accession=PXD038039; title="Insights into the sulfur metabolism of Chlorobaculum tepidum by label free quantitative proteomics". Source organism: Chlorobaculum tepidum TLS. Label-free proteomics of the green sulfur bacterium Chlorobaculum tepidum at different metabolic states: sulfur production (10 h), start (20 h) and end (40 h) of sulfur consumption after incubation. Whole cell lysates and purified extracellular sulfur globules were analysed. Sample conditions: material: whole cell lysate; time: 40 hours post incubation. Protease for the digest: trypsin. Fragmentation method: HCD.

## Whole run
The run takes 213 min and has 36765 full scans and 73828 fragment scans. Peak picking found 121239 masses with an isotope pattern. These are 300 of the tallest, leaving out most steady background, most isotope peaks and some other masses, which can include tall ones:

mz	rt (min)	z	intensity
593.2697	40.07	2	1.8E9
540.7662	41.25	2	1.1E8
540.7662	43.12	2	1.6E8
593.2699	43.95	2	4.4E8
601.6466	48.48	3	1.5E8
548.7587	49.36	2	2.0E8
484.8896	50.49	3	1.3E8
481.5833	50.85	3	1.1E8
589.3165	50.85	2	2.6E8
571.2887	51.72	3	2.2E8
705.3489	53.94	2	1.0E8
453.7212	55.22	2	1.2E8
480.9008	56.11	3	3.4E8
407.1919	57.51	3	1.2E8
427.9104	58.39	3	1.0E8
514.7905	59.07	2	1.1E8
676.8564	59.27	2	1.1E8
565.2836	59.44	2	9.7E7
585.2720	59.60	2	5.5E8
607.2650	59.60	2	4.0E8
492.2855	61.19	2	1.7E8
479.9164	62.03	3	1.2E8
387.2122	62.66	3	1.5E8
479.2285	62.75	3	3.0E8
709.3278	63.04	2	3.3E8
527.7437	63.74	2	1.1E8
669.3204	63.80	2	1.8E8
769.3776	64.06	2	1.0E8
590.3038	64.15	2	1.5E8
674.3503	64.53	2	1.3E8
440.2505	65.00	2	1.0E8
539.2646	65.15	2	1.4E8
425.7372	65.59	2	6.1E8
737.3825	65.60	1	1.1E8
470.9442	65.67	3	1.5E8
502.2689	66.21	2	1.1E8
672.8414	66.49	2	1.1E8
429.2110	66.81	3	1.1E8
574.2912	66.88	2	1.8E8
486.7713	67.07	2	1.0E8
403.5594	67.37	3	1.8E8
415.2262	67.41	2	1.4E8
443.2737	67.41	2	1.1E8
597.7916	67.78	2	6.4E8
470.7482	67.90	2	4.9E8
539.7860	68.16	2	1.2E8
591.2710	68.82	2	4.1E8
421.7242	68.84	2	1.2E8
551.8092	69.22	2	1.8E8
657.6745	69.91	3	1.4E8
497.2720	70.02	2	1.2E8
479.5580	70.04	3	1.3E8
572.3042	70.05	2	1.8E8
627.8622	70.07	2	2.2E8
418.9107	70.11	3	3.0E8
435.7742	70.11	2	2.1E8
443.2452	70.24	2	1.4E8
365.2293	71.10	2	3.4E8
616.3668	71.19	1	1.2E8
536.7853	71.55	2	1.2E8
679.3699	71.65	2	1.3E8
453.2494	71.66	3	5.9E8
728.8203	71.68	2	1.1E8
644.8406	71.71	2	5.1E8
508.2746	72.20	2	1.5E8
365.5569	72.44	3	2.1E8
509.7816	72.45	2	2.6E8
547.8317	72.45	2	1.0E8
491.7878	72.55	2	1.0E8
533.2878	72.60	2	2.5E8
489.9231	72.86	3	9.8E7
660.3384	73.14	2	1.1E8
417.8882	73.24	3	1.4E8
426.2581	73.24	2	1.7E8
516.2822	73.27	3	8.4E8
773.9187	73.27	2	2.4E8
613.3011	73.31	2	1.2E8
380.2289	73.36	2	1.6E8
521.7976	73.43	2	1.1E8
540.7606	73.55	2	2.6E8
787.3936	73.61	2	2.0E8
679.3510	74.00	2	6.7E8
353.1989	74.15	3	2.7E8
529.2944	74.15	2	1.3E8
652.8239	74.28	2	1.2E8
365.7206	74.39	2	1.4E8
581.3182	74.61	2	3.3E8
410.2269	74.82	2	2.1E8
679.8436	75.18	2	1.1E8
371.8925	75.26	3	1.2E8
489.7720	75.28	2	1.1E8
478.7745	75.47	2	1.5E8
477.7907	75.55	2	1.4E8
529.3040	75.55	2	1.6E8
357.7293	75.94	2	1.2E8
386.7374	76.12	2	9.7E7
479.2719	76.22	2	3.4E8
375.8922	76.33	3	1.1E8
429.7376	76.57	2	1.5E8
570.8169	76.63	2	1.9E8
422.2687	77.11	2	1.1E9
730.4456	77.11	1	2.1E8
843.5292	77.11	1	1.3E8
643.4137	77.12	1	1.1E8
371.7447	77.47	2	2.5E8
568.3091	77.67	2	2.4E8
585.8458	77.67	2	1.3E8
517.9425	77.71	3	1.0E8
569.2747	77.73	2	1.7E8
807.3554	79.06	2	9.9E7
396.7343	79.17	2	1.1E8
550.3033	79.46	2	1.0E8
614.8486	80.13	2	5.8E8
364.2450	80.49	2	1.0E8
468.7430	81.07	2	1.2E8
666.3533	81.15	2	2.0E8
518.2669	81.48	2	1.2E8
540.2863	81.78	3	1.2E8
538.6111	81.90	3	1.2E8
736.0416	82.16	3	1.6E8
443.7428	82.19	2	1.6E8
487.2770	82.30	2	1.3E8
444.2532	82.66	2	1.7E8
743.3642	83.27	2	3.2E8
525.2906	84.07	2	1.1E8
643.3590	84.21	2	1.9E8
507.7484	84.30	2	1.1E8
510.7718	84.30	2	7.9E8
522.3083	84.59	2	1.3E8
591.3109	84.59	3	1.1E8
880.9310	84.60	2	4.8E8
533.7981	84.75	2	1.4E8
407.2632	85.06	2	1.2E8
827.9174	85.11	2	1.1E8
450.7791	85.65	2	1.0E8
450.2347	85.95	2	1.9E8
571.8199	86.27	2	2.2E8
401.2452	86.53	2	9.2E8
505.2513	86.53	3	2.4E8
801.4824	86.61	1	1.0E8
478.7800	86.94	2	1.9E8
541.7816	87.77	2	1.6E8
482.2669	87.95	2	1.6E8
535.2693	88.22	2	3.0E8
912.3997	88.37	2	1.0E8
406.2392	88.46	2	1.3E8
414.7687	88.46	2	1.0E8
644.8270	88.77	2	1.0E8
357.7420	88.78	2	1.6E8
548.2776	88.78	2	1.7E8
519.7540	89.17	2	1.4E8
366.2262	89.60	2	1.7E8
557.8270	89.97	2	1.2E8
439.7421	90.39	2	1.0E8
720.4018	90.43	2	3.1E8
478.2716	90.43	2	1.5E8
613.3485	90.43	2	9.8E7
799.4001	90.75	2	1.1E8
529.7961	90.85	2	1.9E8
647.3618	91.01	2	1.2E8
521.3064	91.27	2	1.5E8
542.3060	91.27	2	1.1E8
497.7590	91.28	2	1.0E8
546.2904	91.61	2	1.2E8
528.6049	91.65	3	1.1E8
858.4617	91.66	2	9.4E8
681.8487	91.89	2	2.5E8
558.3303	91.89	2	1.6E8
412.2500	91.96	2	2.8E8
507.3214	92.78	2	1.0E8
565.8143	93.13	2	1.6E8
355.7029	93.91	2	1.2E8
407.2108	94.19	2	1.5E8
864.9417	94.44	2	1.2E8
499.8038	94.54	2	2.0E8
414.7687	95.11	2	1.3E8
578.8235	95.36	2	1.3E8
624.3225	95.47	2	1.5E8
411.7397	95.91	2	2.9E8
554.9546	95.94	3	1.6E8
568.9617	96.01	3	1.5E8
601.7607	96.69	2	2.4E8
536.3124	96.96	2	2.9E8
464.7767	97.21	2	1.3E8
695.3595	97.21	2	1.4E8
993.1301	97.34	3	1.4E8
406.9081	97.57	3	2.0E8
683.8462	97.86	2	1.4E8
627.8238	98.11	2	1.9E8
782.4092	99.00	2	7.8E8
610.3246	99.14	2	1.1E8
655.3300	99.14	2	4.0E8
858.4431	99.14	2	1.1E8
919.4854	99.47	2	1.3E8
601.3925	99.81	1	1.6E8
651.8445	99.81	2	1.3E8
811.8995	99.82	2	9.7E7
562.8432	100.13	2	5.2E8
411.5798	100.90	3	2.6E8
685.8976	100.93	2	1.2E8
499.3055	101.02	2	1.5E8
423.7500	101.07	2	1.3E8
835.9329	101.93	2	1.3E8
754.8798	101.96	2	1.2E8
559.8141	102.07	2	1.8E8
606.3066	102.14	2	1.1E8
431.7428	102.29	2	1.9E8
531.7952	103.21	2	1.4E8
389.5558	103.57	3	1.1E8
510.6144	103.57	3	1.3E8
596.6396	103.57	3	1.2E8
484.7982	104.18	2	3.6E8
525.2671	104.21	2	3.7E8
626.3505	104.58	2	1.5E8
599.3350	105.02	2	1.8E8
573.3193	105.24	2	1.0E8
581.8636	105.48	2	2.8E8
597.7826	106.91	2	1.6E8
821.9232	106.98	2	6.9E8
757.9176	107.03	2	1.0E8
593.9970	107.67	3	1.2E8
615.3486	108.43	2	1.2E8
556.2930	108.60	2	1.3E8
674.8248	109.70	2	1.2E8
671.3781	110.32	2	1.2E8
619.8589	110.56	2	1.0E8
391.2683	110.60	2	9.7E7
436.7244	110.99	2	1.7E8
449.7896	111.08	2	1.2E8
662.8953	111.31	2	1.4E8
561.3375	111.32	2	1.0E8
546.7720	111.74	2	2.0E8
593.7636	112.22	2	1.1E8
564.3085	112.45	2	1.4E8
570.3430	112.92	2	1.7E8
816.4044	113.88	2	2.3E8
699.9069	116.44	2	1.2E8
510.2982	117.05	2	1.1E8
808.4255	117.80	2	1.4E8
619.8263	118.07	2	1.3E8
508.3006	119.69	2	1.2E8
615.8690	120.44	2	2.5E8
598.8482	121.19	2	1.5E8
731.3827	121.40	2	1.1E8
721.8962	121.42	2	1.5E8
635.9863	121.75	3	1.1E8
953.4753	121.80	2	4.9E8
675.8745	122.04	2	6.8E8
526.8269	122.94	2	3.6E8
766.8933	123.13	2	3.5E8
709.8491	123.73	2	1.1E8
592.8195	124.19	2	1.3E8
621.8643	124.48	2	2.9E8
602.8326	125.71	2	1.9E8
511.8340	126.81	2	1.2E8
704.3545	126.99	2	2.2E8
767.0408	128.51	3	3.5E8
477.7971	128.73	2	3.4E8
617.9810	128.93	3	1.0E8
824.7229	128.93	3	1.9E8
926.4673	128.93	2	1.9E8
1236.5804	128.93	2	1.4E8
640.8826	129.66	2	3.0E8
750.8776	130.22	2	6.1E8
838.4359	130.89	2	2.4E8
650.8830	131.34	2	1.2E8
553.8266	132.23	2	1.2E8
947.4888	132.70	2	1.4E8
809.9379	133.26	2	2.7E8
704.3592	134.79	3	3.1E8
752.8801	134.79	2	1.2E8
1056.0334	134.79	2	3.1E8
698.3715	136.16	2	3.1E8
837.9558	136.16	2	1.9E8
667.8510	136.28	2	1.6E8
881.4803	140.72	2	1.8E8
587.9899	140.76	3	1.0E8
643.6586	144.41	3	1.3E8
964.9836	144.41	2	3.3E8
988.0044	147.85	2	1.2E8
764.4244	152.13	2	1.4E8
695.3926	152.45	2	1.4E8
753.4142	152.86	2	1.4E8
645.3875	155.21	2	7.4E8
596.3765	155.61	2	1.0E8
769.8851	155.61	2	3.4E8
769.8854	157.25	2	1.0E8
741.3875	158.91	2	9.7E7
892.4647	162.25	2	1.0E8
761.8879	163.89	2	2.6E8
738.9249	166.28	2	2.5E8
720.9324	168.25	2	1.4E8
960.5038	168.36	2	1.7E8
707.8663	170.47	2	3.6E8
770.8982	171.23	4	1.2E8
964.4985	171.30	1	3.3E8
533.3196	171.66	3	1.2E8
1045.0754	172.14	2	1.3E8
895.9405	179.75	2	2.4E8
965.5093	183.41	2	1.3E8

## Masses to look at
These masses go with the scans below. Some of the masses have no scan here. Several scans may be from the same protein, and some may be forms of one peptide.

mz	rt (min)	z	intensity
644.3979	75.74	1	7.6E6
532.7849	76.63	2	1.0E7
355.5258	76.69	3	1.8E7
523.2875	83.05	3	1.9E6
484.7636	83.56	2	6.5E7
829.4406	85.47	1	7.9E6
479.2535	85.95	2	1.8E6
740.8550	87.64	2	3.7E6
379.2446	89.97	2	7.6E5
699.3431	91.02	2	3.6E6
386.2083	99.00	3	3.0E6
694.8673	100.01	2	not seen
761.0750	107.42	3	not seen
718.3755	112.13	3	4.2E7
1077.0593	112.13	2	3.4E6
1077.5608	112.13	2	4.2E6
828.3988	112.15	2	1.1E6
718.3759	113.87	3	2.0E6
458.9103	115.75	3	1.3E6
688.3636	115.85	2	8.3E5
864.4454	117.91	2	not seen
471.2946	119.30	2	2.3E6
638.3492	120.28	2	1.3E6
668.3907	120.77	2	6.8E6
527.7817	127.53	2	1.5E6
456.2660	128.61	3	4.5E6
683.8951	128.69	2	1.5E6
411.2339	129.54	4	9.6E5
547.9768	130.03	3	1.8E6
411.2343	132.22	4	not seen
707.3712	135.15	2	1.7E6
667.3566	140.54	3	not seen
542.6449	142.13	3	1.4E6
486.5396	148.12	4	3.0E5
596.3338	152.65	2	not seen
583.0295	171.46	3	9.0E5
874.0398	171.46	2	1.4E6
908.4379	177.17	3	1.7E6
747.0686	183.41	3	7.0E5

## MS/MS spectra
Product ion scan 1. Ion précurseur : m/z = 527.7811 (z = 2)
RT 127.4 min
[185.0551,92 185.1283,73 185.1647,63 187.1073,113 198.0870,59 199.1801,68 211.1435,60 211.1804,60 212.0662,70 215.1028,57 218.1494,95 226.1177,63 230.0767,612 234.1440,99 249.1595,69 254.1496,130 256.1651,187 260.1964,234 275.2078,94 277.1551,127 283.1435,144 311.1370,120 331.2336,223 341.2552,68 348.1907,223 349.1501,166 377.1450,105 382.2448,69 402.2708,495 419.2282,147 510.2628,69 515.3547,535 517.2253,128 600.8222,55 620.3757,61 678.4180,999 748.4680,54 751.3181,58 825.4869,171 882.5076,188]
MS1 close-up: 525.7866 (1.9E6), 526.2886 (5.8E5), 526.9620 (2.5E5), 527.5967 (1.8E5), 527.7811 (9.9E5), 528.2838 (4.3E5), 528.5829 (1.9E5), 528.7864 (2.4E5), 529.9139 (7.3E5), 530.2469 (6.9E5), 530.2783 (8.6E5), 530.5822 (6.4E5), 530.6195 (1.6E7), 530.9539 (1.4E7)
Candidate: DGGFYLAALK
Probability: 99%
Protein: Glycosyltransferase (CT1415, Q8KCK0)
Explained peaks: 260.20 y2, 331.23 y3, 402.27 y4, 515.35 y5, 678.42 y6, 825.49 y7, 882.51 y8, 230.08 b3, 377.15 b4, 212.07 b3-H2O, 349.15 a4, 185.13 int LA, 249.16 int YL-CO, 256.17 int LAA, 277.16 int YL, 283.14 int FY-CO, 311.14 int FY, 348.19 int YLA, 419.23 int YLAA

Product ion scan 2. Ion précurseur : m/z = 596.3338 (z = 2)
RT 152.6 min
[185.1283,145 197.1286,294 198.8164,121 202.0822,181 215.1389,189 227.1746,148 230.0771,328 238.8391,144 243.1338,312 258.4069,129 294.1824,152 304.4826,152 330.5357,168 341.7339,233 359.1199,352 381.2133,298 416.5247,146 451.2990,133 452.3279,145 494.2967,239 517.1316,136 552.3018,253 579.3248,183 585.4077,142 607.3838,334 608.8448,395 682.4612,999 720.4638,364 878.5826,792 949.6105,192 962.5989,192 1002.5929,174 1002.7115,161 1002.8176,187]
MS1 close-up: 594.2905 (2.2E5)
Candidate: NDELLIIFSK
Probability: 99%
Protein: Glycosyltransferase (CT1415, Q8KCK0)
Explained peaks: 381.21 y3, 494.30 y4, 607.38 y5, 720.46 y6, 962.60 y8, 230.08 b2, 359.12 b3, 202.08 a2

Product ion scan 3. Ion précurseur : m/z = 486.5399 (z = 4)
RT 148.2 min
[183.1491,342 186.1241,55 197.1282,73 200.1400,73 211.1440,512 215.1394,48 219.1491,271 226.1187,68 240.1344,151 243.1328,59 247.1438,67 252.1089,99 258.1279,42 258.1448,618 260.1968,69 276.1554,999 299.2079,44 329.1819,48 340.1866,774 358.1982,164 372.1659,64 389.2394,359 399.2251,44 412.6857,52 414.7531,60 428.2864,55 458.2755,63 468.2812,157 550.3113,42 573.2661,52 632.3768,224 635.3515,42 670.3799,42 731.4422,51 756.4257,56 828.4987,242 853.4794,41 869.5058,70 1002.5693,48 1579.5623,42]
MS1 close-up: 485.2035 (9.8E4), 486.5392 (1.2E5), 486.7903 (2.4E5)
Candidate: FVAKEELGKIPVFGPALK
Probability: 90%
Protein: 1-acyl-sn-glycerol-3-phosphate acyltransferase (plsC, Q8KAW5)
Explained peaks: 260.20 y2, 428.29 y4, 632.38 y6, 731.44 y7, 828.50 y8, 414.75 y8²⁺, 247.14 b2, 1002.57 b9, 468.28 y5-NH3, 219.15 a2

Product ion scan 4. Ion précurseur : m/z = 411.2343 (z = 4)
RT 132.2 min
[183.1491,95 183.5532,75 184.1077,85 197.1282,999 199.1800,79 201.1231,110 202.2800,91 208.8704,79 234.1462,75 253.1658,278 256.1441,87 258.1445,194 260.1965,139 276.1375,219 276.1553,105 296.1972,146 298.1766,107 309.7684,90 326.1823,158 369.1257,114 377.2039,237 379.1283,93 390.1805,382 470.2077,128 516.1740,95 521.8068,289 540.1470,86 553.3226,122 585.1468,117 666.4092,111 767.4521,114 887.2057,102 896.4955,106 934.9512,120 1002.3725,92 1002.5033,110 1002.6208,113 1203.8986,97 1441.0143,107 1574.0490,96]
Candidate: M[Oxidation]KNPLLRPWLTEK
Probability: 90%
Protein: Large ribosomal subunit protein uL23 (rplW, Q8KAH4)
Explained peaks: 276.16 y2, 377.20 y3, 521.81 y8²⁺, 276.14 b2, 390.18 b3, 258.14 y2-H2O, 326.18 b3-CH4SO, 470.21 b4-NH3, 553.32 int LRPW

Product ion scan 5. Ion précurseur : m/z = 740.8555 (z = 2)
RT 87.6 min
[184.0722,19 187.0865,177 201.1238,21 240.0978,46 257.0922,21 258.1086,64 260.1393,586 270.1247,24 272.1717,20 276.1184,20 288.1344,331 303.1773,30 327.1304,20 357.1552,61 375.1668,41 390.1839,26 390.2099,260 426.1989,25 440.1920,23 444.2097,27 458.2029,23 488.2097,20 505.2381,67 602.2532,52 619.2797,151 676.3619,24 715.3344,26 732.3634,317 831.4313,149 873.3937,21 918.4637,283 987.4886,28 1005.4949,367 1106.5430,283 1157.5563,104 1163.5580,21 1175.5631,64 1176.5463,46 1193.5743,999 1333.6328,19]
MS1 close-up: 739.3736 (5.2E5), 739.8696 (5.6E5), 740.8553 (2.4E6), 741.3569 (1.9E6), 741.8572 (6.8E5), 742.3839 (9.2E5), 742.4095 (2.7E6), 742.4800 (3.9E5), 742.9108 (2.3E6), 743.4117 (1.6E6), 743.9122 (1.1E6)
Candidate: TWSTSSVLNDSQR
Probability: 99%
Protein: Glycosyltransferase (CT1415, Q8KCK0)
Explained peaks: 303.18 y2, 390.21 y3, 505.24 y4, 619.28 y5, 732.36 y6, 831.43 y7, 918.46 y8, 1005.49 y9, 1106.54 y10, 1193.57 y11, 288.13 b2, 375.17 b3, 488.21 y4-NH3, 602.25 y5-NH3, 715.33 y6-NH3, 987.49 y9-H2O, 1175.56 y11-H2O, 1176.55 y11-NH3, 270.12 b2-H2O, 357.16 b3-H2O, 458.20 b4-H2O, 260.14 a2, 258.11 int STS-H2O, 276.12 int STS

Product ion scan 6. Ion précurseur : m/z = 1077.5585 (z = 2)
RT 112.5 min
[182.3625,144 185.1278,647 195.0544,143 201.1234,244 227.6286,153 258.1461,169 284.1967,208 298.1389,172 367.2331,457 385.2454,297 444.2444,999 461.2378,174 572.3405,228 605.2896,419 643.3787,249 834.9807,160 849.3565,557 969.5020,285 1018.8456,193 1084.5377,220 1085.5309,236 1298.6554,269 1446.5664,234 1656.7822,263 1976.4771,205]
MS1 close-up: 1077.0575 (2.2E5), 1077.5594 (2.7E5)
Candidate: AIVTLGDGQTIDYYAKPAEK at M+1
Probability: 80%
Runners-up: AIVTLGDGQ[Deamidated]TIDYYAKPAEK 10%
Protein: Large ribosomal subunit protein uL23 (rplW, Q8KAH4)
Explained peaks, assuming the first: 444.24 y4, 572.34 y5, 643.38 y6, 969.50 y8, 1084.54 y9, 1298.66 y11, 185.13 b2, 284.20 b3, 385.25 b4, 258.15 y2-H2O, 367.23 b4-H2O, 201.12 int VT, 298.14 int PAE

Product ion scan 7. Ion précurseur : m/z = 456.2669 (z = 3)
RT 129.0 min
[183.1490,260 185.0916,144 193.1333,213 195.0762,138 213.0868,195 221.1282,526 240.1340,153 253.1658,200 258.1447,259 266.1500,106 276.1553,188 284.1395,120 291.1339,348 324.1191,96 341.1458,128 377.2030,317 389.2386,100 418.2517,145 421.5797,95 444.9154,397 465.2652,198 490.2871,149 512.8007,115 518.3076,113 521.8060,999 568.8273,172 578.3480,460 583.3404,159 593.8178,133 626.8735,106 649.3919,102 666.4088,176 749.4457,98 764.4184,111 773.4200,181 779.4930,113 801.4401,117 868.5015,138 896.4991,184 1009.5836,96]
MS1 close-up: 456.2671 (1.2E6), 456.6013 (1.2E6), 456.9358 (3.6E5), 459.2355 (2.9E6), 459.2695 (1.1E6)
Against scan 4, this peptide measures about 275.13 Da lighter. Shared peaks include that scan's y2, y3 and y8²⁺.
Candidate: NPLLRPWLTEK
Probability: 99%
Protein: Large ribosomal subunit protein uL23 (rplW, Q8KAH4)
Explained peaks: 276.16 y2, 377.20 y3, 490.29 y4, 773.42 y6, 465.27 y7²⁺, 521.81 y8²⁺, 578.35 y9²⁺, 626.87 y10²⁺, 418.25 y10³⁺, 258.14 y2-H2O, 512.80 y8-H2O²⁺, 195.08 b2-NH3

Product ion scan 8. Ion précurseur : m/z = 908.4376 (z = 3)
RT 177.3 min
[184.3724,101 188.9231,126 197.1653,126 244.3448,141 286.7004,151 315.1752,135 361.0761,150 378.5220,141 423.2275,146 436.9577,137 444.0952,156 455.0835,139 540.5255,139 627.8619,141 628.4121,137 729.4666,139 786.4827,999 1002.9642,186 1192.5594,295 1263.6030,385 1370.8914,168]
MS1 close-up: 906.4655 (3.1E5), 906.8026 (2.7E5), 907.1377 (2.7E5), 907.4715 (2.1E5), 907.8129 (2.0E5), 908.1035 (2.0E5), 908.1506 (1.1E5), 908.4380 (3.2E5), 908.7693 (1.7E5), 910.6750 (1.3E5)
Candidate: no reliable match

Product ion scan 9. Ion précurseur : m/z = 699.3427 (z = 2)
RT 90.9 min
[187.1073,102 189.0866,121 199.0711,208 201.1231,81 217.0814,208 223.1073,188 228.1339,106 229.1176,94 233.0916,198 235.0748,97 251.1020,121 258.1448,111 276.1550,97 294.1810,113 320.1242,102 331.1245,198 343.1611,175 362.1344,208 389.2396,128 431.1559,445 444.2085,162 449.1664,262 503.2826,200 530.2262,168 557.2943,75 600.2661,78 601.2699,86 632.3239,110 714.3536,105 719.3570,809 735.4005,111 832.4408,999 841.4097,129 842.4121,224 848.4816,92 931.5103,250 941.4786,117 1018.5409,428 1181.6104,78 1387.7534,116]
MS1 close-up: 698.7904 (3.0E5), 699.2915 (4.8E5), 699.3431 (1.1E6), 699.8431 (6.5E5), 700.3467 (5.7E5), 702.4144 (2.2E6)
Candidate: ESYSVISENLEK
Probability: 99%
Protein: 1-acyl-sn-glycerol-3-phosphate acyltransferase (plsC, Q8KAW5)
Explained peaks: 276.16 y2, 389.24 y3, 503.28 y4, 632.32 y5, 719.36 y6, 832.44 y7, 931.51 y8, 1018.54 y9, 1181.61 y10, 217.08 b2, 258.14 y2-H2O, 199.07 b2-H2O, 362.13 b3-H2O, 449.17 b4-H2O, 189.09 a2, 187.11 int SV, 201.12 int IS, 223.11 int SY-CO, 228.13 int NL, 233.09 int SY-H2O, 251.10 int SY, 331.12 int SEN, 444.21 int ISEN

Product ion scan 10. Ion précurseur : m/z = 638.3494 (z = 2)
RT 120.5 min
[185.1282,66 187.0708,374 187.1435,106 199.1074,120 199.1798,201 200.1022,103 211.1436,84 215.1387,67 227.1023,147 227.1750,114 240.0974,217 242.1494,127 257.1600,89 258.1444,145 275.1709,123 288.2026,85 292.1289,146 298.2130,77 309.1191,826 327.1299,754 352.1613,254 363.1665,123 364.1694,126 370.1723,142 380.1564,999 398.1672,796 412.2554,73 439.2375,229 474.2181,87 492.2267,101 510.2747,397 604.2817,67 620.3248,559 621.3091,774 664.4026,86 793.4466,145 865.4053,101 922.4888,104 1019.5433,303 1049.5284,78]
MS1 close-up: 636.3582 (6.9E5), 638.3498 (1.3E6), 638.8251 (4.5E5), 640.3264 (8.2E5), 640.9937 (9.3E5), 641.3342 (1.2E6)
Candidate: LIALFEADQQK
Probability: 90%
Protein: Fido domain-containing protein (CT0678, Q8KEL0)
Explained peaks: 275.17 y2, 865.41 y7, 1049.53 y9, 227.18 b2, 298.21 b3, 257.16 y2-H2O, 258.14 y2-NH3, 199.18 a2

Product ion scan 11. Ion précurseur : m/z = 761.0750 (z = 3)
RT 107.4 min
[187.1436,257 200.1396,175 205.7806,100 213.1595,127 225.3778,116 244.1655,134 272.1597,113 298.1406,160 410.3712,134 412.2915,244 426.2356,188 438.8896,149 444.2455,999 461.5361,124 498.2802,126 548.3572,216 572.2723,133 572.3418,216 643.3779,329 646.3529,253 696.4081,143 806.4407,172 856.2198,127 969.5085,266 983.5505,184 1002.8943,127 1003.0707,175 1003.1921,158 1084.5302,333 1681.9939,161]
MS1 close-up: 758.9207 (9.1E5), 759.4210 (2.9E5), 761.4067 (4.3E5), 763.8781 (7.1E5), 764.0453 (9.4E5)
Candidate: KAIVTLGDGQTIDYYAKPAEK
Probability: 90%
Protein: Large ribosomal subunit protein uL23 (rplW, Q8KAH4)
Explained peaks: 444.25 y4, 572.34 y5, 643.38 y6, 806.44 y7, 969.51 y8, 1084.53 y9, 200.14 b2, 412.29 b4, 983.55 b10, 426.24 y4-H2O, 213.16 int IV, 272.16 int TLG, 298.14 int PAE

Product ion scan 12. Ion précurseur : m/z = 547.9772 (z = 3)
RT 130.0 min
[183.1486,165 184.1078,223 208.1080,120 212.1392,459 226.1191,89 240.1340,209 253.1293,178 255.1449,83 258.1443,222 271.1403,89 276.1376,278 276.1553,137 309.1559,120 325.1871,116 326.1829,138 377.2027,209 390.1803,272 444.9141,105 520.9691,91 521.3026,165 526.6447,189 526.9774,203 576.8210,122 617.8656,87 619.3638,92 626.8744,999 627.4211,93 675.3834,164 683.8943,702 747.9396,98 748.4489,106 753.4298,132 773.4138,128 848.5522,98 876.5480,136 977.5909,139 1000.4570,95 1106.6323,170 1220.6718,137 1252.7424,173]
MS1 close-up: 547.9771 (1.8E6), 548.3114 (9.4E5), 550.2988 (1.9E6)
The same neutral mass as scan 4, at another charge, but 2 min earlier. Recurring here: that scan's b2, b3, y2 and y3.
Candidate: M[Oxidation]KNPLLRPWLTEK
Probability: 99%
Protein: Large ribosomal subunit protein uL23 (rplW, Q8KAH4)
Explained peaks: 276.16 y2, 377.20 y3, 773.41 y6, 1252.74 y10, 626.87 y10²⁺, 747.94 y12²⁺, 276.14 b2, 390.18 b3, 576.82 b9²⁺, 258.14 y2-H2O, 617.87 y10-H2O²⁺, 212.14 b2-CH4SO, 326.18 b3-CH4SO, 526.64 p-CH4SO³⁺, 325.19 int NPL, 526.98 p-CH4SO³⁺ 13C

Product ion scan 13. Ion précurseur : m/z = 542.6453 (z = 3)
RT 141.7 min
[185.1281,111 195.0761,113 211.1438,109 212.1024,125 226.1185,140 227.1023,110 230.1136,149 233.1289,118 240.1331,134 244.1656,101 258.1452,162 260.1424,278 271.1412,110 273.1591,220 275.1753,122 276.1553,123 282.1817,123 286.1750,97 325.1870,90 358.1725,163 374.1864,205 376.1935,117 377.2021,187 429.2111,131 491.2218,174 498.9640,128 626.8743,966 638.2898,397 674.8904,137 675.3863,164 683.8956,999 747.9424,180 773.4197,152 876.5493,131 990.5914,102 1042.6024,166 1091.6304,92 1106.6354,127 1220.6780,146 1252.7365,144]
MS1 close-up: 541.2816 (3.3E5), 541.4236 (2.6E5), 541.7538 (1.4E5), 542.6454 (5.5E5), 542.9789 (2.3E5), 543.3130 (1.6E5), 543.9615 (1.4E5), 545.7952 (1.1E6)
Relative to scan 4, the neutral mass is about 15.99 Da lighter. Shared peaks include that scan's y2 and y3. Shifted by that mass: scan 4's b2 to 260.14, b3 to 374.19.
Candidate: MKNPLLRPWLTEK
Probability: 99%
Protein: Large ribosomal subunit protein uL23 (rplW, Q8KAH4)
Explained peaks: 276.16 y2, 377.20 y3, 773.42 y6, 1042.60 y8, 1252.74 y10, 626.87 y10²⁺, 683.90 y11²⁺, 747.94 y12²⁺, 498.96 y12³⁺, 260.14 b2, 374.19 b3, 258.15 y2-H2O, 674.89 y11-H2O²⁺, 675.39 y11-NH3²⁺, 211.14 int PL, 212.10 int NP, 325.19 int NPL

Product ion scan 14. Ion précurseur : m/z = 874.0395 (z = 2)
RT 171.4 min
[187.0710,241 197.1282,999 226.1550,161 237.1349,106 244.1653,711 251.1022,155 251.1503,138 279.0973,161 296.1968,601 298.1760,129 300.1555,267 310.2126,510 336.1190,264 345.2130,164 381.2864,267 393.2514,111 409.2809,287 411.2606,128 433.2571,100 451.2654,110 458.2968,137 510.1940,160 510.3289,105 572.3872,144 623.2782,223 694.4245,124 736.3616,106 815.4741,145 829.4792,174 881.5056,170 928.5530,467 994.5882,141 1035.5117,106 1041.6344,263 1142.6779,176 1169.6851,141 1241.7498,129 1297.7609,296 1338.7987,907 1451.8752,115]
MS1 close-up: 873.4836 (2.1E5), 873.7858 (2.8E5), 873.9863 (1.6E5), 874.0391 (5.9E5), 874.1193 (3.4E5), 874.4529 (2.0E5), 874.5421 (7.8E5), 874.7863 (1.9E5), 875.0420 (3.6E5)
Candidate: VPVLPVTIVGSNLITPK
Probability: 99%
Protein: 1-acyl-sn-glycerol-3-phosphate acyltransferase (plsC, Q8KAW5)
Explained peaks: 244.17 y2, 345.21 y3, 458.30 y4, 829.48 y8, 928.55 y9, 1041.63 y10, 1142.68 y11, 1241.75 y12, 1338.80 y13, 1451.88 y14, 197.13 b2, 296.20 b3, 409.28 b4, 226.16 y2-H2O, 381.29 a4, 298.18 int PVT, 310.21 int PVL, 411.26 int LPVT, 510.33 int PVTIV

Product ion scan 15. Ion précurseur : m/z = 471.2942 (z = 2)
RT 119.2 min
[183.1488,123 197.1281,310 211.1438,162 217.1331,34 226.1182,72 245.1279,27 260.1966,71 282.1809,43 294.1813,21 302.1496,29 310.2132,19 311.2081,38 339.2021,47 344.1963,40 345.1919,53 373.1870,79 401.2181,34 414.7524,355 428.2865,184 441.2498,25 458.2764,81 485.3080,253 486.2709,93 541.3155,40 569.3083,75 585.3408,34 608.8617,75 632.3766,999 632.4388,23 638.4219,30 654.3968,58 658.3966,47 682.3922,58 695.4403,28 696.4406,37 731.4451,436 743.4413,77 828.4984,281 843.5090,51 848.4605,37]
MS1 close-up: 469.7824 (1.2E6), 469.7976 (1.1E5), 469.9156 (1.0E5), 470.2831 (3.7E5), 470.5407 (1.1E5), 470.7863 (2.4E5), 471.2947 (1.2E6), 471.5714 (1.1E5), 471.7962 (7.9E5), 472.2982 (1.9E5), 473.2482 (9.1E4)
Compared with scan 3, this peptide measures about 1001.56 Da lighter. The peaks in common include that scan's y2, y4, y6, y7, y8 and y8²⁺.
Candidate: IPVFGPALK
Probability: 99%
Protein: 1-acyl-sn-glycerol-3-phosphate acyltransferase (plsC, Q8KAW5)
Explained peaks: 260.20 y2, 428.29 y4, 485.31 y5, 632.38 y6, 731.45 y7, 828.50 y8, 414.75 y8²⁺, 211.14 b2, 310.21 b3, 682.39 b7, 183.15 a2, 654.40 a7, 197.13 int PV, 226.12 int GPA, 282.18 int PAL, 302.15 int FGP, 339.20 int GPAL, 344.20 int PVF, 373.19 int FGPA, 401.22 int PVFG, 569.31 int PVFGPA

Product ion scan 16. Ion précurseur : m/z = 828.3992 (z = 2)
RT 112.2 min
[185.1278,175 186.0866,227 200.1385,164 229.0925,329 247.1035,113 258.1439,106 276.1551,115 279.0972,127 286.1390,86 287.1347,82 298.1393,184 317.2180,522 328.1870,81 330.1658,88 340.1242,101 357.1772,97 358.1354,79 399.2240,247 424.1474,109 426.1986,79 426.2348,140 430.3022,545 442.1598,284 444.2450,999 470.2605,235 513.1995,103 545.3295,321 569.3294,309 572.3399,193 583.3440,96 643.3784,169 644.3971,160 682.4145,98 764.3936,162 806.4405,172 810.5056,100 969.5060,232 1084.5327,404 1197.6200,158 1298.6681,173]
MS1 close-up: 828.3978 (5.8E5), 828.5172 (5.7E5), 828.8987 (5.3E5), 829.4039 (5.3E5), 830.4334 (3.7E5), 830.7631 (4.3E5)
Against scan 11, the neutral mass is about 625.42 Da lighter. Shared peaks include that scan's y4, y5, y6, y7, y8 and y9. Moved by the same mass: that scan's b10 to 358.14 (b4 here).
Candidate: GDGQTIDYYAKPAEK
Probability: 99%
Protein: Large ribosomal subunit protein uL23 (rplW, Q8KAH4)
Explained peaks: 276.16 y2, 444.25 y4, 572.34 y5, 643.38 y6, 806.44 y7, 969.51 y8, 1084.53 y9, 1197.62 y10, 1298.67 y11, 358.14 b4, 258.14 y2-H2O, 330.17 y3-NH3, 426.23 y4-H2O, 340.12 b4-H2O, 442.16 b5-NH3, 186.09 int GQ, 200.14 int AK, 279.10 int DY, 287.13 int GQT, 298.14 int PAE, 513.20 int DYYA

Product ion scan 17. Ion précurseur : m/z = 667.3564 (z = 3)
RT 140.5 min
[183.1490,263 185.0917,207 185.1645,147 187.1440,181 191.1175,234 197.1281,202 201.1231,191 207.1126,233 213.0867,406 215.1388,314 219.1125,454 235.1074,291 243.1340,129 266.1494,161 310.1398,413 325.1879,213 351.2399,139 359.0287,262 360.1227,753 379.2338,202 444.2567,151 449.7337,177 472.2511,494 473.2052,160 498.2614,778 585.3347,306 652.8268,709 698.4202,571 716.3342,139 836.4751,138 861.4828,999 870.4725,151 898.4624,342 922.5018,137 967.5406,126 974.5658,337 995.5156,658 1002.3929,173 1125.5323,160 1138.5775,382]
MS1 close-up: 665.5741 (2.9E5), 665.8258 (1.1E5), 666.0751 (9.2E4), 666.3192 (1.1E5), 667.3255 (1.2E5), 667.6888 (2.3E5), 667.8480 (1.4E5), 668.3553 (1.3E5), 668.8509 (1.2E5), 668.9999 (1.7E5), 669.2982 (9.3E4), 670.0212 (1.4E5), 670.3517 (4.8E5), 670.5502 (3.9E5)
Candidate: AFVPAPLPPDPPLEDTPAR
Probability: 90%
Protein: Fido domain-containing protein (CT0678, Q8KEL0)
Explained peaks: 444.26 y4, 898.46 y8, 449.73 y8²⁺, 995.52 y9, 498.26 y9²⁺, 652.83 y12²⁺, 219.11 b2, 191.12 a2, 266.15 int PAP, 310.14 int PPD, 379.23 int PAPL

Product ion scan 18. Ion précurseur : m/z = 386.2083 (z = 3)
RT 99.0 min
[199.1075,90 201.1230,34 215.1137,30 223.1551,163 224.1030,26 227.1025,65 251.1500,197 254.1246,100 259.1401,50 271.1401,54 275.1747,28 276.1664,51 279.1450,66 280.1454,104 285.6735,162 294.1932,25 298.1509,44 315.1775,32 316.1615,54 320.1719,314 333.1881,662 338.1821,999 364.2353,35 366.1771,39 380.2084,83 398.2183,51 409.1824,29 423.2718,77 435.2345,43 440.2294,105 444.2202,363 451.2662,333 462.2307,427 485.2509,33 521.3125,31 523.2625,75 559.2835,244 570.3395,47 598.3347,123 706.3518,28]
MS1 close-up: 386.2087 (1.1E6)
Candidate: SIHIFPEGTR
Probability: 99%
Protein: 1-acyl-sn-glycerol-3-phosphate acyltransferase (plsC, Q8KAW5)
Explained peaks: 276.17 y2, 333.19 y3, 462.23 y4, 559.28 y5, 280.15 y5²⁺, 706.35 y6, 201.12 b2, 338.18 b3, 451.27 b4, 598.33 b5, 259.14 y2-NH3, 315.18 y3-H2O, 316.16 y3-NH3, 444.22 y4-H2O, 271.14 y5-H2O²⁺, 320.17 b3-H2O, 423.27 a4, 570.34 a5, 380.21 p-H2O³⁺, 199.11 int PE-CO, 223.16 int IH-CO, 227.10 int PE, 251.15 int IH, 364.24 int IHI, 398.22 int HIF

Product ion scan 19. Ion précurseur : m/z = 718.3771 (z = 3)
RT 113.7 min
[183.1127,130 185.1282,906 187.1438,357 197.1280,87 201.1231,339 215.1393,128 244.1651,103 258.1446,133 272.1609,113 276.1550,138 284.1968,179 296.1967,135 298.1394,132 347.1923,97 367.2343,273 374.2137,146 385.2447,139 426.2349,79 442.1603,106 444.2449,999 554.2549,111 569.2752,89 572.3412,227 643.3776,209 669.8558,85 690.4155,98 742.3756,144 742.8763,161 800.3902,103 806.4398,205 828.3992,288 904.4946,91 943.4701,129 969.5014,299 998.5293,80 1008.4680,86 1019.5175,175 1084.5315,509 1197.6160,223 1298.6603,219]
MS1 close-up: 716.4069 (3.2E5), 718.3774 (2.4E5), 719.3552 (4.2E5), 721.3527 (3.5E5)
Against scan 11, this peptide measures about 128.09 Da lighter. Recurring here: scan 11's y4, y5, y6, y7, y8 and y9. Shifted by that mass: that scan's b4 to 284.20 (b3 here).
Candidate: AIVTLGDGQTIDYYAKPAEK
Probability: 99%
Protein: Large ribosomal subunit protein uL23 (rplW, Q8KAH4)
Explained peaks: 276.16 y2, 347.19 y3, 444.24 y4, 572.34 y5, 643.38 y6, 806.44 y7, 969.50 y8, 1084.53 y9, 1197.62 y10, 1298.66 y11, 742.38 y13²⁺, 828.40 y15²⁺, 185.13 b2, 284.20 b3, 385.24 b4, 258.14 y2-H2O, 426.23 y4-H2O, 367.23 b4-H2O, 183.11 int VT-H2O, 187.14 int TL-CO, 197.13 int TL-H2O, 201.12 int VT, 215.14 int TL, 272.16 int TLG, 298.14 int PAE, 442.16 int DYY, 742.88 y13²⁺ 13C

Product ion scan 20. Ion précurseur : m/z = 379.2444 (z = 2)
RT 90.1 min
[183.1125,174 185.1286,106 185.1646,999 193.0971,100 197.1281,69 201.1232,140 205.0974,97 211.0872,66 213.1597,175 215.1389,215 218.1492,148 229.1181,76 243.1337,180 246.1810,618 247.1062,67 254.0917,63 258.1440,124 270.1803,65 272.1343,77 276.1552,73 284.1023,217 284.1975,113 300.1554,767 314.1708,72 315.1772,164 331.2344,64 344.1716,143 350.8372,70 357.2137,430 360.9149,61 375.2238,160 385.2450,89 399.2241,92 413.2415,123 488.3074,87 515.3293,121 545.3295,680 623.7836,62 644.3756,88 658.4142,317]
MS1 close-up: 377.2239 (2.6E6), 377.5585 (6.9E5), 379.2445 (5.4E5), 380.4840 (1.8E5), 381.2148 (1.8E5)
Candidate: VLGIEVK
Probability: 99%
Protein: 1-acyl-sn-glycerol-3-phosphate acyltransferase (plsC, Q8KAW5)
Explained peaks: 246.18 y2, 375.22 y3, 488.31 y4, 545.33 y5, 658.41 y6, 213.16 b2, 270.18 b3, 357.21 y3-H2O, 185.16 a2, 201.12 int EV-CO, 215.14 int IE-CO, 229.12 int EV, 243.13 int IE, 284.20 int LGI, 300.16 int GIE, 399.22 int GIEV, 413.24 int LGIE

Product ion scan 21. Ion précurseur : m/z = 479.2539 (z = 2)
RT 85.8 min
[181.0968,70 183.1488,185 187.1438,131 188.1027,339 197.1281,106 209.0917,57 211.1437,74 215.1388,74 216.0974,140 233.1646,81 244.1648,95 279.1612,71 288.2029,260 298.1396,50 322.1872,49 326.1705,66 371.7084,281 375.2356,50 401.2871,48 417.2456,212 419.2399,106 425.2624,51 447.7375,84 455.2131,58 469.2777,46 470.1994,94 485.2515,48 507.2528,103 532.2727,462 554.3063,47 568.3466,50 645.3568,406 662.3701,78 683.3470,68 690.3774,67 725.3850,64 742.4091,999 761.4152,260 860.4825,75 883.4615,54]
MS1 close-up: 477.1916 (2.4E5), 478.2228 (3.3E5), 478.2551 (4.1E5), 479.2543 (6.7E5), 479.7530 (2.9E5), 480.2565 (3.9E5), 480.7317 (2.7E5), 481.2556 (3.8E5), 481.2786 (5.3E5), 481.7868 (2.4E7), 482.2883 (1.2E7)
Candidate: NTPLDELR
Probability: 99%
Protein: DNA polymerase III, epsilon subunit (dnaQ, Q8KDK8)
Explained peaks: 288.20 y2, 417.25 y3, 532.27 y4, 645.36 y5, 742.41 y6, 371.71 y6²⁺, 216.10 b2, 725.39 y6-NH3, 188.10 a2, 183.15 int PL-CO, 211.14 int PL, 326.17 int PLD, 455.21 int PLDE

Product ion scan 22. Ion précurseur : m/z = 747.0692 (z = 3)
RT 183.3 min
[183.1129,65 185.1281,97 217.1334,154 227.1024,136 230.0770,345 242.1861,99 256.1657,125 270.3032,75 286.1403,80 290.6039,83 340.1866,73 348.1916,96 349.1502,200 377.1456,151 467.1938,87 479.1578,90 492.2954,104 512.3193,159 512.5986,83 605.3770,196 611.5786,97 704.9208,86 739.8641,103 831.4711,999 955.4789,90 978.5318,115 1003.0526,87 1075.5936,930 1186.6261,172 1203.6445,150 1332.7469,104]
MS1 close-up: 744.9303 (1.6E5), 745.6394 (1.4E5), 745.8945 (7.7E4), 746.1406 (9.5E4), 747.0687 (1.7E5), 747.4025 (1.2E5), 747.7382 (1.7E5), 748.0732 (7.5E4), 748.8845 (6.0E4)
Candidate: DGGFYLAALKQPFPELFLGR
Probability: 90%
Protein: Glycosyltransferase (CT1415, Q8KCK0)
Explained peaks: 492.30 y4, 605.38 y5, 831.47 y7, 978.53 y8, 1075.59 y9, 1203.64 y10, 230.08 b3, 377.15 b4, 1186.63 y10-NH3, 349.15 a4, 185.13 int LA, 227.10 int PE, 242.19 int LK, 256.17 int LAA, 340.19 int PEL, 348.19 int YLA

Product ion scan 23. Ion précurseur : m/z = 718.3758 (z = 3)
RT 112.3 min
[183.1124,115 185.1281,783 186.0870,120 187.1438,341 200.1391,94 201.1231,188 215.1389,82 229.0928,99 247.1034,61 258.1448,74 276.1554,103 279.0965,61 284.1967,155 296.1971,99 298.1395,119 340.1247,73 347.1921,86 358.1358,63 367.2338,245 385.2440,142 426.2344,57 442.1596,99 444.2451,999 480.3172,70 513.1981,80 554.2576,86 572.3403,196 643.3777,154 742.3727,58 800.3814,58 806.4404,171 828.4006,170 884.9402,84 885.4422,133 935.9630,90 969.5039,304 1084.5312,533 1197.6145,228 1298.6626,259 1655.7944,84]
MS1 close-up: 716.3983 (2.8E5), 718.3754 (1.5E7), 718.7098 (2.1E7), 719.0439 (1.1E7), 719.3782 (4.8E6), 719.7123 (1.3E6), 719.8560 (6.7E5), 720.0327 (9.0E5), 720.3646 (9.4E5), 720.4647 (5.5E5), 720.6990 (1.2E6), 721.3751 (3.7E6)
The same precursor as scan 19. Recurring here: that scan's y6, y7, y8, y9, y10, y11, y13²⁺ and y15²⁺.
Candidate: AIVTLGDGQTIDYYAKPAEK
Probability: 99%
Protein: Large ribosomal subunit protein uL23 (rplW, Q8KAH4)
Explained peaks: 276.16 y2, 347.19 y3, 444.25 y4, 572.34 y5, 643.38 y6, 806.44 y7, 969.50 y8, 1084.53 y9, 1197.61 y10, 1298.66 y11, 742.37 y13²⁺, 1655.79 y15, 828.40 y15²⁺, 884.94 y16²⁺, 185.13 b2, 284.20 b3, 385.24 b4, 258.14 y2-H2O, 426.23 y4-H2O, 367.23 b4-H2O, 480.32 b5-H2O, 183.11 int VT-H2O, 186.09 int GQ, 187.14 int TL-CO, 200.14 int AK, 201.12 int VT, 215.14 int TL, 279.10 int DY, 298.14 int PAE, 358.14 int GDGQ, 442.16 int DYY, 513.20 int DYYA, 885.44 y16²⁺ 13C

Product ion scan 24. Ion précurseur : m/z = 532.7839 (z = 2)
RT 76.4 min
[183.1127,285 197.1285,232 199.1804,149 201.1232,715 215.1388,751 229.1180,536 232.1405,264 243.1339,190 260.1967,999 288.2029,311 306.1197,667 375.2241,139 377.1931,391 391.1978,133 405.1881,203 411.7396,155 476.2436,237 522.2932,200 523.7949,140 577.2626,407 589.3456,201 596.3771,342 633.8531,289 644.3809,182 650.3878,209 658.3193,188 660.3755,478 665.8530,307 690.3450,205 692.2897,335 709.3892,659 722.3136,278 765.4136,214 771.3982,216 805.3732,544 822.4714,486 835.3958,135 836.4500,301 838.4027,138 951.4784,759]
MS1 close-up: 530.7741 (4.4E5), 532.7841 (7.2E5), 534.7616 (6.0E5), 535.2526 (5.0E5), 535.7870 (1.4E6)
Candidate: IDADKFDIK
Probability: 99%
Protein: Large ribosomal subunit protein uL23 (rplW, Q8KAH4)
Explained peaks: 260.20 y2, 375.22 y3, 522.29 y4, 650.39 y5, 765.41 y6, 836.45 y7, 951.48 y8, 476.24 y8²⁺, 229.12 b2, 690.35 b6, 805.37 b7, 201.12 a2, 391.20 int DKF

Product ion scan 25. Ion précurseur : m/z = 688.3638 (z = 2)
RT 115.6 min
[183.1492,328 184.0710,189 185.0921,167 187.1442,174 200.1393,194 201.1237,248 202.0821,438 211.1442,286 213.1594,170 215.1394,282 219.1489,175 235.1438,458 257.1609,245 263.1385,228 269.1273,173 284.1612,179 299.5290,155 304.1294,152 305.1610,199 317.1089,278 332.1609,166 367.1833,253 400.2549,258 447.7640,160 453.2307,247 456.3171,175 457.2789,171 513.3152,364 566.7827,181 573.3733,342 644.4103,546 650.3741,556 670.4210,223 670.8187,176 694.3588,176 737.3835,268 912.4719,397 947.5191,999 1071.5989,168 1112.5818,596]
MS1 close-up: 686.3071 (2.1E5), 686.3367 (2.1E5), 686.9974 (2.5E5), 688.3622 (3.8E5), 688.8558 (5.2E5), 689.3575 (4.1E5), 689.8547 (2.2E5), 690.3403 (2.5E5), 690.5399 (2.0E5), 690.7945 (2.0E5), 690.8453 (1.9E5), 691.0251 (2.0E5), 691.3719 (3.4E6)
Candidate: YVSLFDHPLQR at M+1
Probability: 80%
Protein: DNA polymerase III, epsilon subunit (dnaQ, Q8KDK8), if the peptide is right
Explained peaks: 513.32 y4, 650.37 y5, 912.47 y7, 1112.58 y9, 263.14 b2, 332.16 b3-H2O, 235.14 a2

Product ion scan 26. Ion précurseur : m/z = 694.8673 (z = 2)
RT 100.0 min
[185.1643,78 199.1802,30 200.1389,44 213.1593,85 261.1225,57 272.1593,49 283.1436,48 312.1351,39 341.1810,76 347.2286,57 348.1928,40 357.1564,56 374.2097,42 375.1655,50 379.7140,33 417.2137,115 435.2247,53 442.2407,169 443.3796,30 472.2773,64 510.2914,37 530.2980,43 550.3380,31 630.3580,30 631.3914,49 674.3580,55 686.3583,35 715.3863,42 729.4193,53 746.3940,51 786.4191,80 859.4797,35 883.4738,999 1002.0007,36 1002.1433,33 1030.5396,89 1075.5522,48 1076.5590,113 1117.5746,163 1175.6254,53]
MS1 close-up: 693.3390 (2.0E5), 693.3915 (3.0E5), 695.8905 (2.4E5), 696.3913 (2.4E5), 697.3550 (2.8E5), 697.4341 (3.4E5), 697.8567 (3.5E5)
Candidate: TGLSFPAANQAVGR
Probability: 90%
Protein: Fido domain-containing protein (CT0678, Q8KEL0)
Explained peaks: 530.30 y5, 715.39 y7, 786.42 y8, 883.47 y9, 442.24 y9²⁺, 1030.54 y10, 1117.57 y11, 272.16 b3, 674.36 b7, 341.18 b4-H2O, 686.36 p-NH3²⁺, 348.19 int LSF

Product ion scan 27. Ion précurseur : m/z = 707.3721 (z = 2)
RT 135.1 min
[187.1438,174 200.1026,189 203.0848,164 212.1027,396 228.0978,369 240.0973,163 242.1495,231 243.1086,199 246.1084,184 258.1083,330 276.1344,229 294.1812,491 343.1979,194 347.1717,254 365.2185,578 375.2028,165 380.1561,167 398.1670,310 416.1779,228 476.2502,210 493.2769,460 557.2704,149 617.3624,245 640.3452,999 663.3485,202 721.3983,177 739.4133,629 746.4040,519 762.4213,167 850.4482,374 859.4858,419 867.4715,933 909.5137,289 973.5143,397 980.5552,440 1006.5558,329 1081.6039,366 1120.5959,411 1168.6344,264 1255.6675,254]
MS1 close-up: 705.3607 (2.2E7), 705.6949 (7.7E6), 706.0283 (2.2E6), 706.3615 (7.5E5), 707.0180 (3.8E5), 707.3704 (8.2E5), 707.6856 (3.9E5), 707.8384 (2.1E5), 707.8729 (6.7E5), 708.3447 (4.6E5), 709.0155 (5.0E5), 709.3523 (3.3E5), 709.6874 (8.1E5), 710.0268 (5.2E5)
Candidate: SASSTLQVFQAFK
Probability: 99%
Protein: Fido domain-containing protein (CT0678, Q8KEL0)
Explained peaks: 294.18 y2, 365.22 y3, 493.28 y4, 640.35 y5, 739.41 y6, 867.47 y7, 980.56 y8, 1081.60 y9, 1168.63 y10, 1255.67 y11, 246.11 b3, 476.25 y4-NH3, 850.45 y7-NH3, 228.10 b3-H2O, 416.18 b5-H2O, 200.10 int QA, 242.15 int LQ, 276.13 int FQ, 343.20 int TLQ, 347.17 int FQA, 375.20 int QVF
Apparently also in the isolation window: NGAFDPSTIGSVPNVGLM[Oxidation]AQK/3 at m/z 707.02, with 243.11 b3, 663.35 y6, 762.42 y7, 973.51 y9

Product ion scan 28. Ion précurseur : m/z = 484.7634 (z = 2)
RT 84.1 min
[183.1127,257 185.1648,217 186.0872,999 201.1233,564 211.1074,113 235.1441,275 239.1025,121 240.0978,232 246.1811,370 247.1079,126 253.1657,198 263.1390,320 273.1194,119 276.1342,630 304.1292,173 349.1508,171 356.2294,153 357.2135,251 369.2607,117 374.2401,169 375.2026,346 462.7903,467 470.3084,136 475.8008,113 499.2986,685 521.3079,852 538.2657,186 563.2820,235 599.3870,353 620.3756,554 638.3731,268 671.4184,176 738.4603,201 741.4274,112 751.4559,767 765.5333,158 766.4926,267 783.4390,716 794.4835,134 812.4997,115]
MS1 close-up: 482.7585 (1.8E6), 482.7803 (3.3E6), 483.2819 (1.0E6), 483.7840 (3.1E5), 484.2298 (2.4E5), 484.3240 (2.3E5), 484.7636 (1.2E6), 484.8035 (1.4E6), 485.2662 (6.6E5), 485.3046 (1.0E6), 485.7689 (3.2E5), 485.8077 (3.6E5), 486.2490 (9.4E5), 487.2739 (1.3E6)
Candidate: GQYVFQVK
Probability: 99%
Protein: Large ribosomal subunit protein uL23 (rplW, Q8KAH4)
Explained peaks: 246.18 y2, 374.24 y3, 521.31 y4, 620.38 y5, 783.44 y6, 186.09 b2, 349.15 b3, 356.23 y3-H2O, 357.21 y3-NH3, 375.20 int VFQ, 538.27 int QYVF

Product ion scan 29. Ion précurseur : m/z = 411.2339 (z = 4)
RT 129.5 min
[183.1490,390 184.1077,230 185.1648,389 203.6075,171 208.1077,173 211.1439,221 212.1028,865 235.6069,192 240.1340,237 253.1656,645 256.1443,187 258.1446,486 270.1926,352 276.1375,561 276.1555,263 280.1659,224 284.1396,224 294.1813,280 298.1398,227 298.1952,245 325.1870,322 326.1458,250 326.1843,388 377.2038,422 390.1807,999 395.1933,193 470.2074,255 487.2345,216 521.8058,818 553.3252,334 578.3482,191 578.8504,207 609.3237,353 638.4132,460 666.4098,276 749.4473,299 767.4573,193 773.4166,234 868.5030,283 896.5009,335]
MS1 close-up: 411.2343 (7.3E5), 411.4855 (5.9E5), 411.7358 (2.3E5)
The same precursor as scan 4, but 3 min earlier. Shared peaks include scan 4's b2, b3, y2, y3 and y8²⁺.
Candidate: M[Oxidation]KNPLLRPWLTEK
Probability: 99%
Protein: Large ribosomal subunit protein uL23 (rplW, Q8KAH4)
Explained peaks: 276.16 y2, 377.20 y3, 773.42 y6, 521.81 y8²⁺, 578.35 y9²⁺, 276.14 b2, 390.18 b3, 487.23 b4, 258.14 y2-H2O, 326.18 b3-CH4SO, 470.21 b4-NH3, 235.61 b4-NH3²⁺, 325.19 int NPL, 553.33 int LRPW, 578.85 y9²⁺ 13C

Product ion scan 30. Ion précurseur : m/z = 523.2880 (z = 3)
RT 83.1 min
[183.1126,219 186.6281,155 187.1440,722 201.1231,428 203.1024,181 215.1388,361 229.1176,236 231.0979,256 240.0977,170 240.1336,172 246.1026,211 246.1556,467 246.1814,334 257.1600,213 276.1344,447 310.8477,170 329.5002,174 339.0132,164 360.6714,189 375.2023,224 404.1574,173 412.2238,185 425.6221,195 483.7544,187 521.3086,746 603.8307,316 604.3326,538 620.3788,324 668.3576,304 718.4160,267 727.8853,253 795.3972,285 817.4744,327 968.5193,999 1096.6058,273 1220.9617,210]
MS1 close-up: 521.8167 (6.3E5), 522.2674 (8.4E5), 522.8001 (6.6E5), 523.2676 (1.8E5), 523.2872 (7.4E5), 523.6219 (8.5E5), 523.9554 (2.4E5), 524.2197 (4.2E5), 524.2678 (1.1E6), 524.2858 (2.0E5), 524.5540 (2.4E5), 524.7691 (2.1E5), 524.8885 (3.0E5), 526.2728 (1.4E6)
Against scan 28, this peptide measures about 599.33 Da heavier. Recurring here: scan 28's y2, y4 and y5.
Candidate: LTEQKGQYVFQVK
Probability: 99%
Protein: Large ribosomal subunit protein uL23 (rplW, Q8KAH4)
Explained peaks: 246.18 y2, 521.31 y4, 620.38 y5, 968.52 y8, 1096.61 y9, 727.89 y12²⁺, 215.14 b2, 604.33 y10-NH3²⁺, 668.36 y11-H2O²⁺, 187.14 a2, 203.10 int TE-CO, 231.10 int TE, 257.16 int QK, 276.13 int FQ, 375.20 int VFQ

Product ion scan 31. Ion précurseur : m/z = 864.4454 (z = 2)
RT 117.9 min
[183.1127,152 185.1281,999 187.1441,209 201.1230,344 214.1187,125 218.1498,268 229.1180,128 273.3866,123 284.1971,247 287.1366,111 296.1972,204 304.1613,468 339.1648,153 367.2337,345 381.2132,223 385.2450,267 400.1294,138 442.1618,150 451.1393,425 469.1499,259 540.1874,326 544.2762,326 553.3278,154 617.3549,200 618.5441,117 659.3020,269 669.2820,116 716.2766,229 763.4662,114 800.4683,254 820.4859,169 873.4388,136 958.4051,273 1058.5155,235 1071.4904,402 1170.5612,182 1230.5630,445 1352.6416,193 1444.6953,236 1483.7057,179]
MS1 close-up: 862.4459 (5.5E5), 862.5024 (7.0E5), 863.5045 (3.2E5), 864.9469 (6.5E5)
Against scan 23, the neutral mass is about 425.23 Da lighter. Recurring here: that scan's b2, b3 and b4. Shifted by that mass: that scan's y6 to 218.15 (y2 here), y7 to 381.21 (y3 here), y8 to 544.28 (y4 here), y9 to 659.30 (y5 here), y11 to 873.44 (y7 here).
Candidate: AIVTLGDGQTIDYYAK
Probability: 99%
Protein: Large ribosomal subunit protein uL23 (rplW, Q8KAH4)
Explained peaks: 218.15 y2, 381.21 y3, 544.28 y4, 659.30 y5, 873.44 y7, 1058.52 y9, 1230.56 y11, 1444.70 y13, 185.13 b2, 284.20 b3, 385.25 b4, 201.12 y2-NH3, 367.23 b4-H2O, 229.12 int ID, 287.14 int GQT, 442.16 int DYY

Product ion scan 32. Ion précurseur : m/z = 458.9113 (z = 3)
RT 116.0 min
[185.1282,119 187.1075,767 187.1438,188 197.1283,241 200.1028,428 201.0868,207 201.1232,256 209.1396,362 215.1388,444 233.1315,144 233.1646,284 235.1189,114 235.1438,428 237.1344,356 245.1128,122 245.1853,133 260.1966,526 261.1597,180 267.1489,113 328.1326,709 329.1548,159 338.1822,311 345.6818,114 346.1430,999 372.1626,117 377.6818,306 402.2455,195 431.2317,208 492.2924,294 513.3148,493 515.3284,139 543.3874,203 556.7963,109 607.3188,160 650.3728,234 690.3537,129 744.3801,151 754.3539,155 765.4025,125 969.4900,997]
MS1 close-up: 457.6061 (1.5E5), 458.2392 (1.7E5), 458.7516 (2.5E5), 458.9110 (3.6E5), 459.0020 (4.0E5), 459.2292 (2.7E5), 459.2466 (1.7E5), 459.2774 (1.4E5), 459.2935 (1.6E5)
Candidate: YVSLFDHPLQR
Probability: 90%
Protein: DNA polymerase III, epsilon subunit (dnaQ, Q8KDK8)
Explained peaks: 513.31 y4, 650.37 y5, 765.40 y6, 556.80 y9²⁺, 235.14 a2
Apparently also in the isolation window: LAEITVHVPQHDFVAR/4 at m/z 458.75, with 185.13 b2, 492.29 y4, 607.32 y5, 744.38 y6, 969.49 y8

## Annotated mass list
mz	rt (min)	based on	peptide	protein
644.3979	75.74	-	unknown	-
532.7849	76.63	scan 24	IDADKFDIK	rplW
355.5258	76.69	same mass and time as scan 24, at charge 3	IDADKFDIK	rplW
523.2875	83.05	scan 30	LTEQKGQYVFQVK	rplW
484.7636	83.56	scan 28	GQYVFQVK	rplW
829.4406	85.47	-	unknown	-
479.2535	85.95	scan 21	NTPLDELR	dnaQ
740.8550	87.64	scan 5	TWSTSSVLNDSQR	Glycosyltransferase (Q8KCK0)
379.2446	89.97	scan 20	VLGIEVK	plsC
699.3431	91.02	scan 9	ESYSVISENLEK	plsC
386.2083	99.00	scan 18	SIHIFPEGTR	plsC
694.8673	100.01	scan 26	TGLSFPAANQAVGR	Fido domain-containing protein (Q8KEL0)
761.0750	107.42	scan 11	KAIVTLGDGQTIDYYAKPAEK	rplW
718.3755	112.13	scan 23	AIVTLGDGQTIDYYAKPAEK	rplW
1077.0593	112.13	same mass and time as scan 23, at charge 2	AIVTLGDGQTIDYYAKPAEK	rplW
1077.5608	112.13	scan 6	AIVTLGDGQTIDYYAKPAEK at M+1 (uncertain)	rplW
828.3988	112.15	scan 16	GDGQTIDYYAKPAEK	rplW
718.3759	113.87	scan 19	AIVTLGDGQTIDYYAKPAEK	rplW
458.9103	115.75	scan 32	YVSLFDHPLQR	dnaQ
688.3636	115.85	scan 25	YVSLFDHPLQR at M+1 (uncertain)	dnaQ, if the peptide is right
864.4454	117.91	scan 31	AIVTLGDGQTIDYYAK	rplW
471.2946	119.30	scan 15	IPVFGPALK	plsC
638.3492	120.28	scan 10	LIALFEADQQK	Fido domain-containing protein (Q8KEL0)
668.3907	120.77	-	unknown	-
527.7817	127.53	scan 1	DGGFYLAALK	Glycosyltransferase (Q8KCK0)
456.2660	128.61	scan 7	NPLLRPWLTEK	rplW
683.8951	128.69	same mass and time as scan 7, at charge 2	NPLLRPWLTEK	rplW
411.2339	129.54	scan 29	M[Oxidation]KNPLLRPWLTEK	rplW
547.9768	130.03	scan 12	M[Oxidation]KNPLLRPWLTEK	rplW
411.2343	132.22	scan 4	M[Oxidation]KNPLLRPWLTEK	rplW
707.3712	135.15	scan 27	SASSTLQVFQAFK	Fido domain-containing protein (Q8KEL0)
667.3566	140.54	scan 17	AFVPAPLPPDPPLEDTPAR	Fido domain-containing protein (Q8KEL0)
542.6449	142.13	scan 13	MKNPLLRPWLTEK	rplW
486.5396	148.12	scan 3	FVAKEELGKIPVFGPALK	plsC
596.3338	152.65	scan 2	NDELLIIFSK	Glycosyltransferase (Q8KCK0)
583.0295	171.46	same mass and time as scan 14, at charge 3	VPVLPVTIVGSNLITPK	plsC
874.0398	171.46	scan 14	VPVLPVTIVGSNLITPK	plsC
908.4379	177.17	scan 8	unknown	-
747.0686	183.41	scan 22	DGGFYLAALKQPFPELFLGR	Glycosyltransferase (Q8KCK0)

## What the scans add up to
- Scans 1, 2, 5 and 22: 4 peptides of Glycosyltransferase (CT1415, Q8KCK0). These scans cover residues 5-14 and 138-170 of its 202 residues.
- Scans 3, 9, 14, 15, 18 and 20: 6 peptides of 1-acyl-sn-glycerol-3-phosphate acyltransferase (plsC, Q8KAW5). These scans cover residues 50-56, 94-111, 142-151, 173-189 and 218-229 of its 232 residues.
- Scans 4, 6, 7, 11, 12, 13, 16, 19, 23, 24, 28, 29, 30 and 31: 9 peptides of Large ribosomal subunit protein uL23 (rplW, Q8KAH4). These scans cover residues 1-13, 17-38 and 80-100 of its 103 residues.
- Scans 10, 17, 26 and 27: 4 peptides of Fido domain-containing protein (CT0678, Q8KEL0). These scans cover residues 8-26, 283-293, 300-312 and 326-339 of its 374 residues.
- Scans 21 and 32: 2 peptides of DNA polymerase III, epsilon subunit (dnaQ, Q8KDK8). These scans cover residues 26-44 of its 232 residues. Scan 25 may belong here too.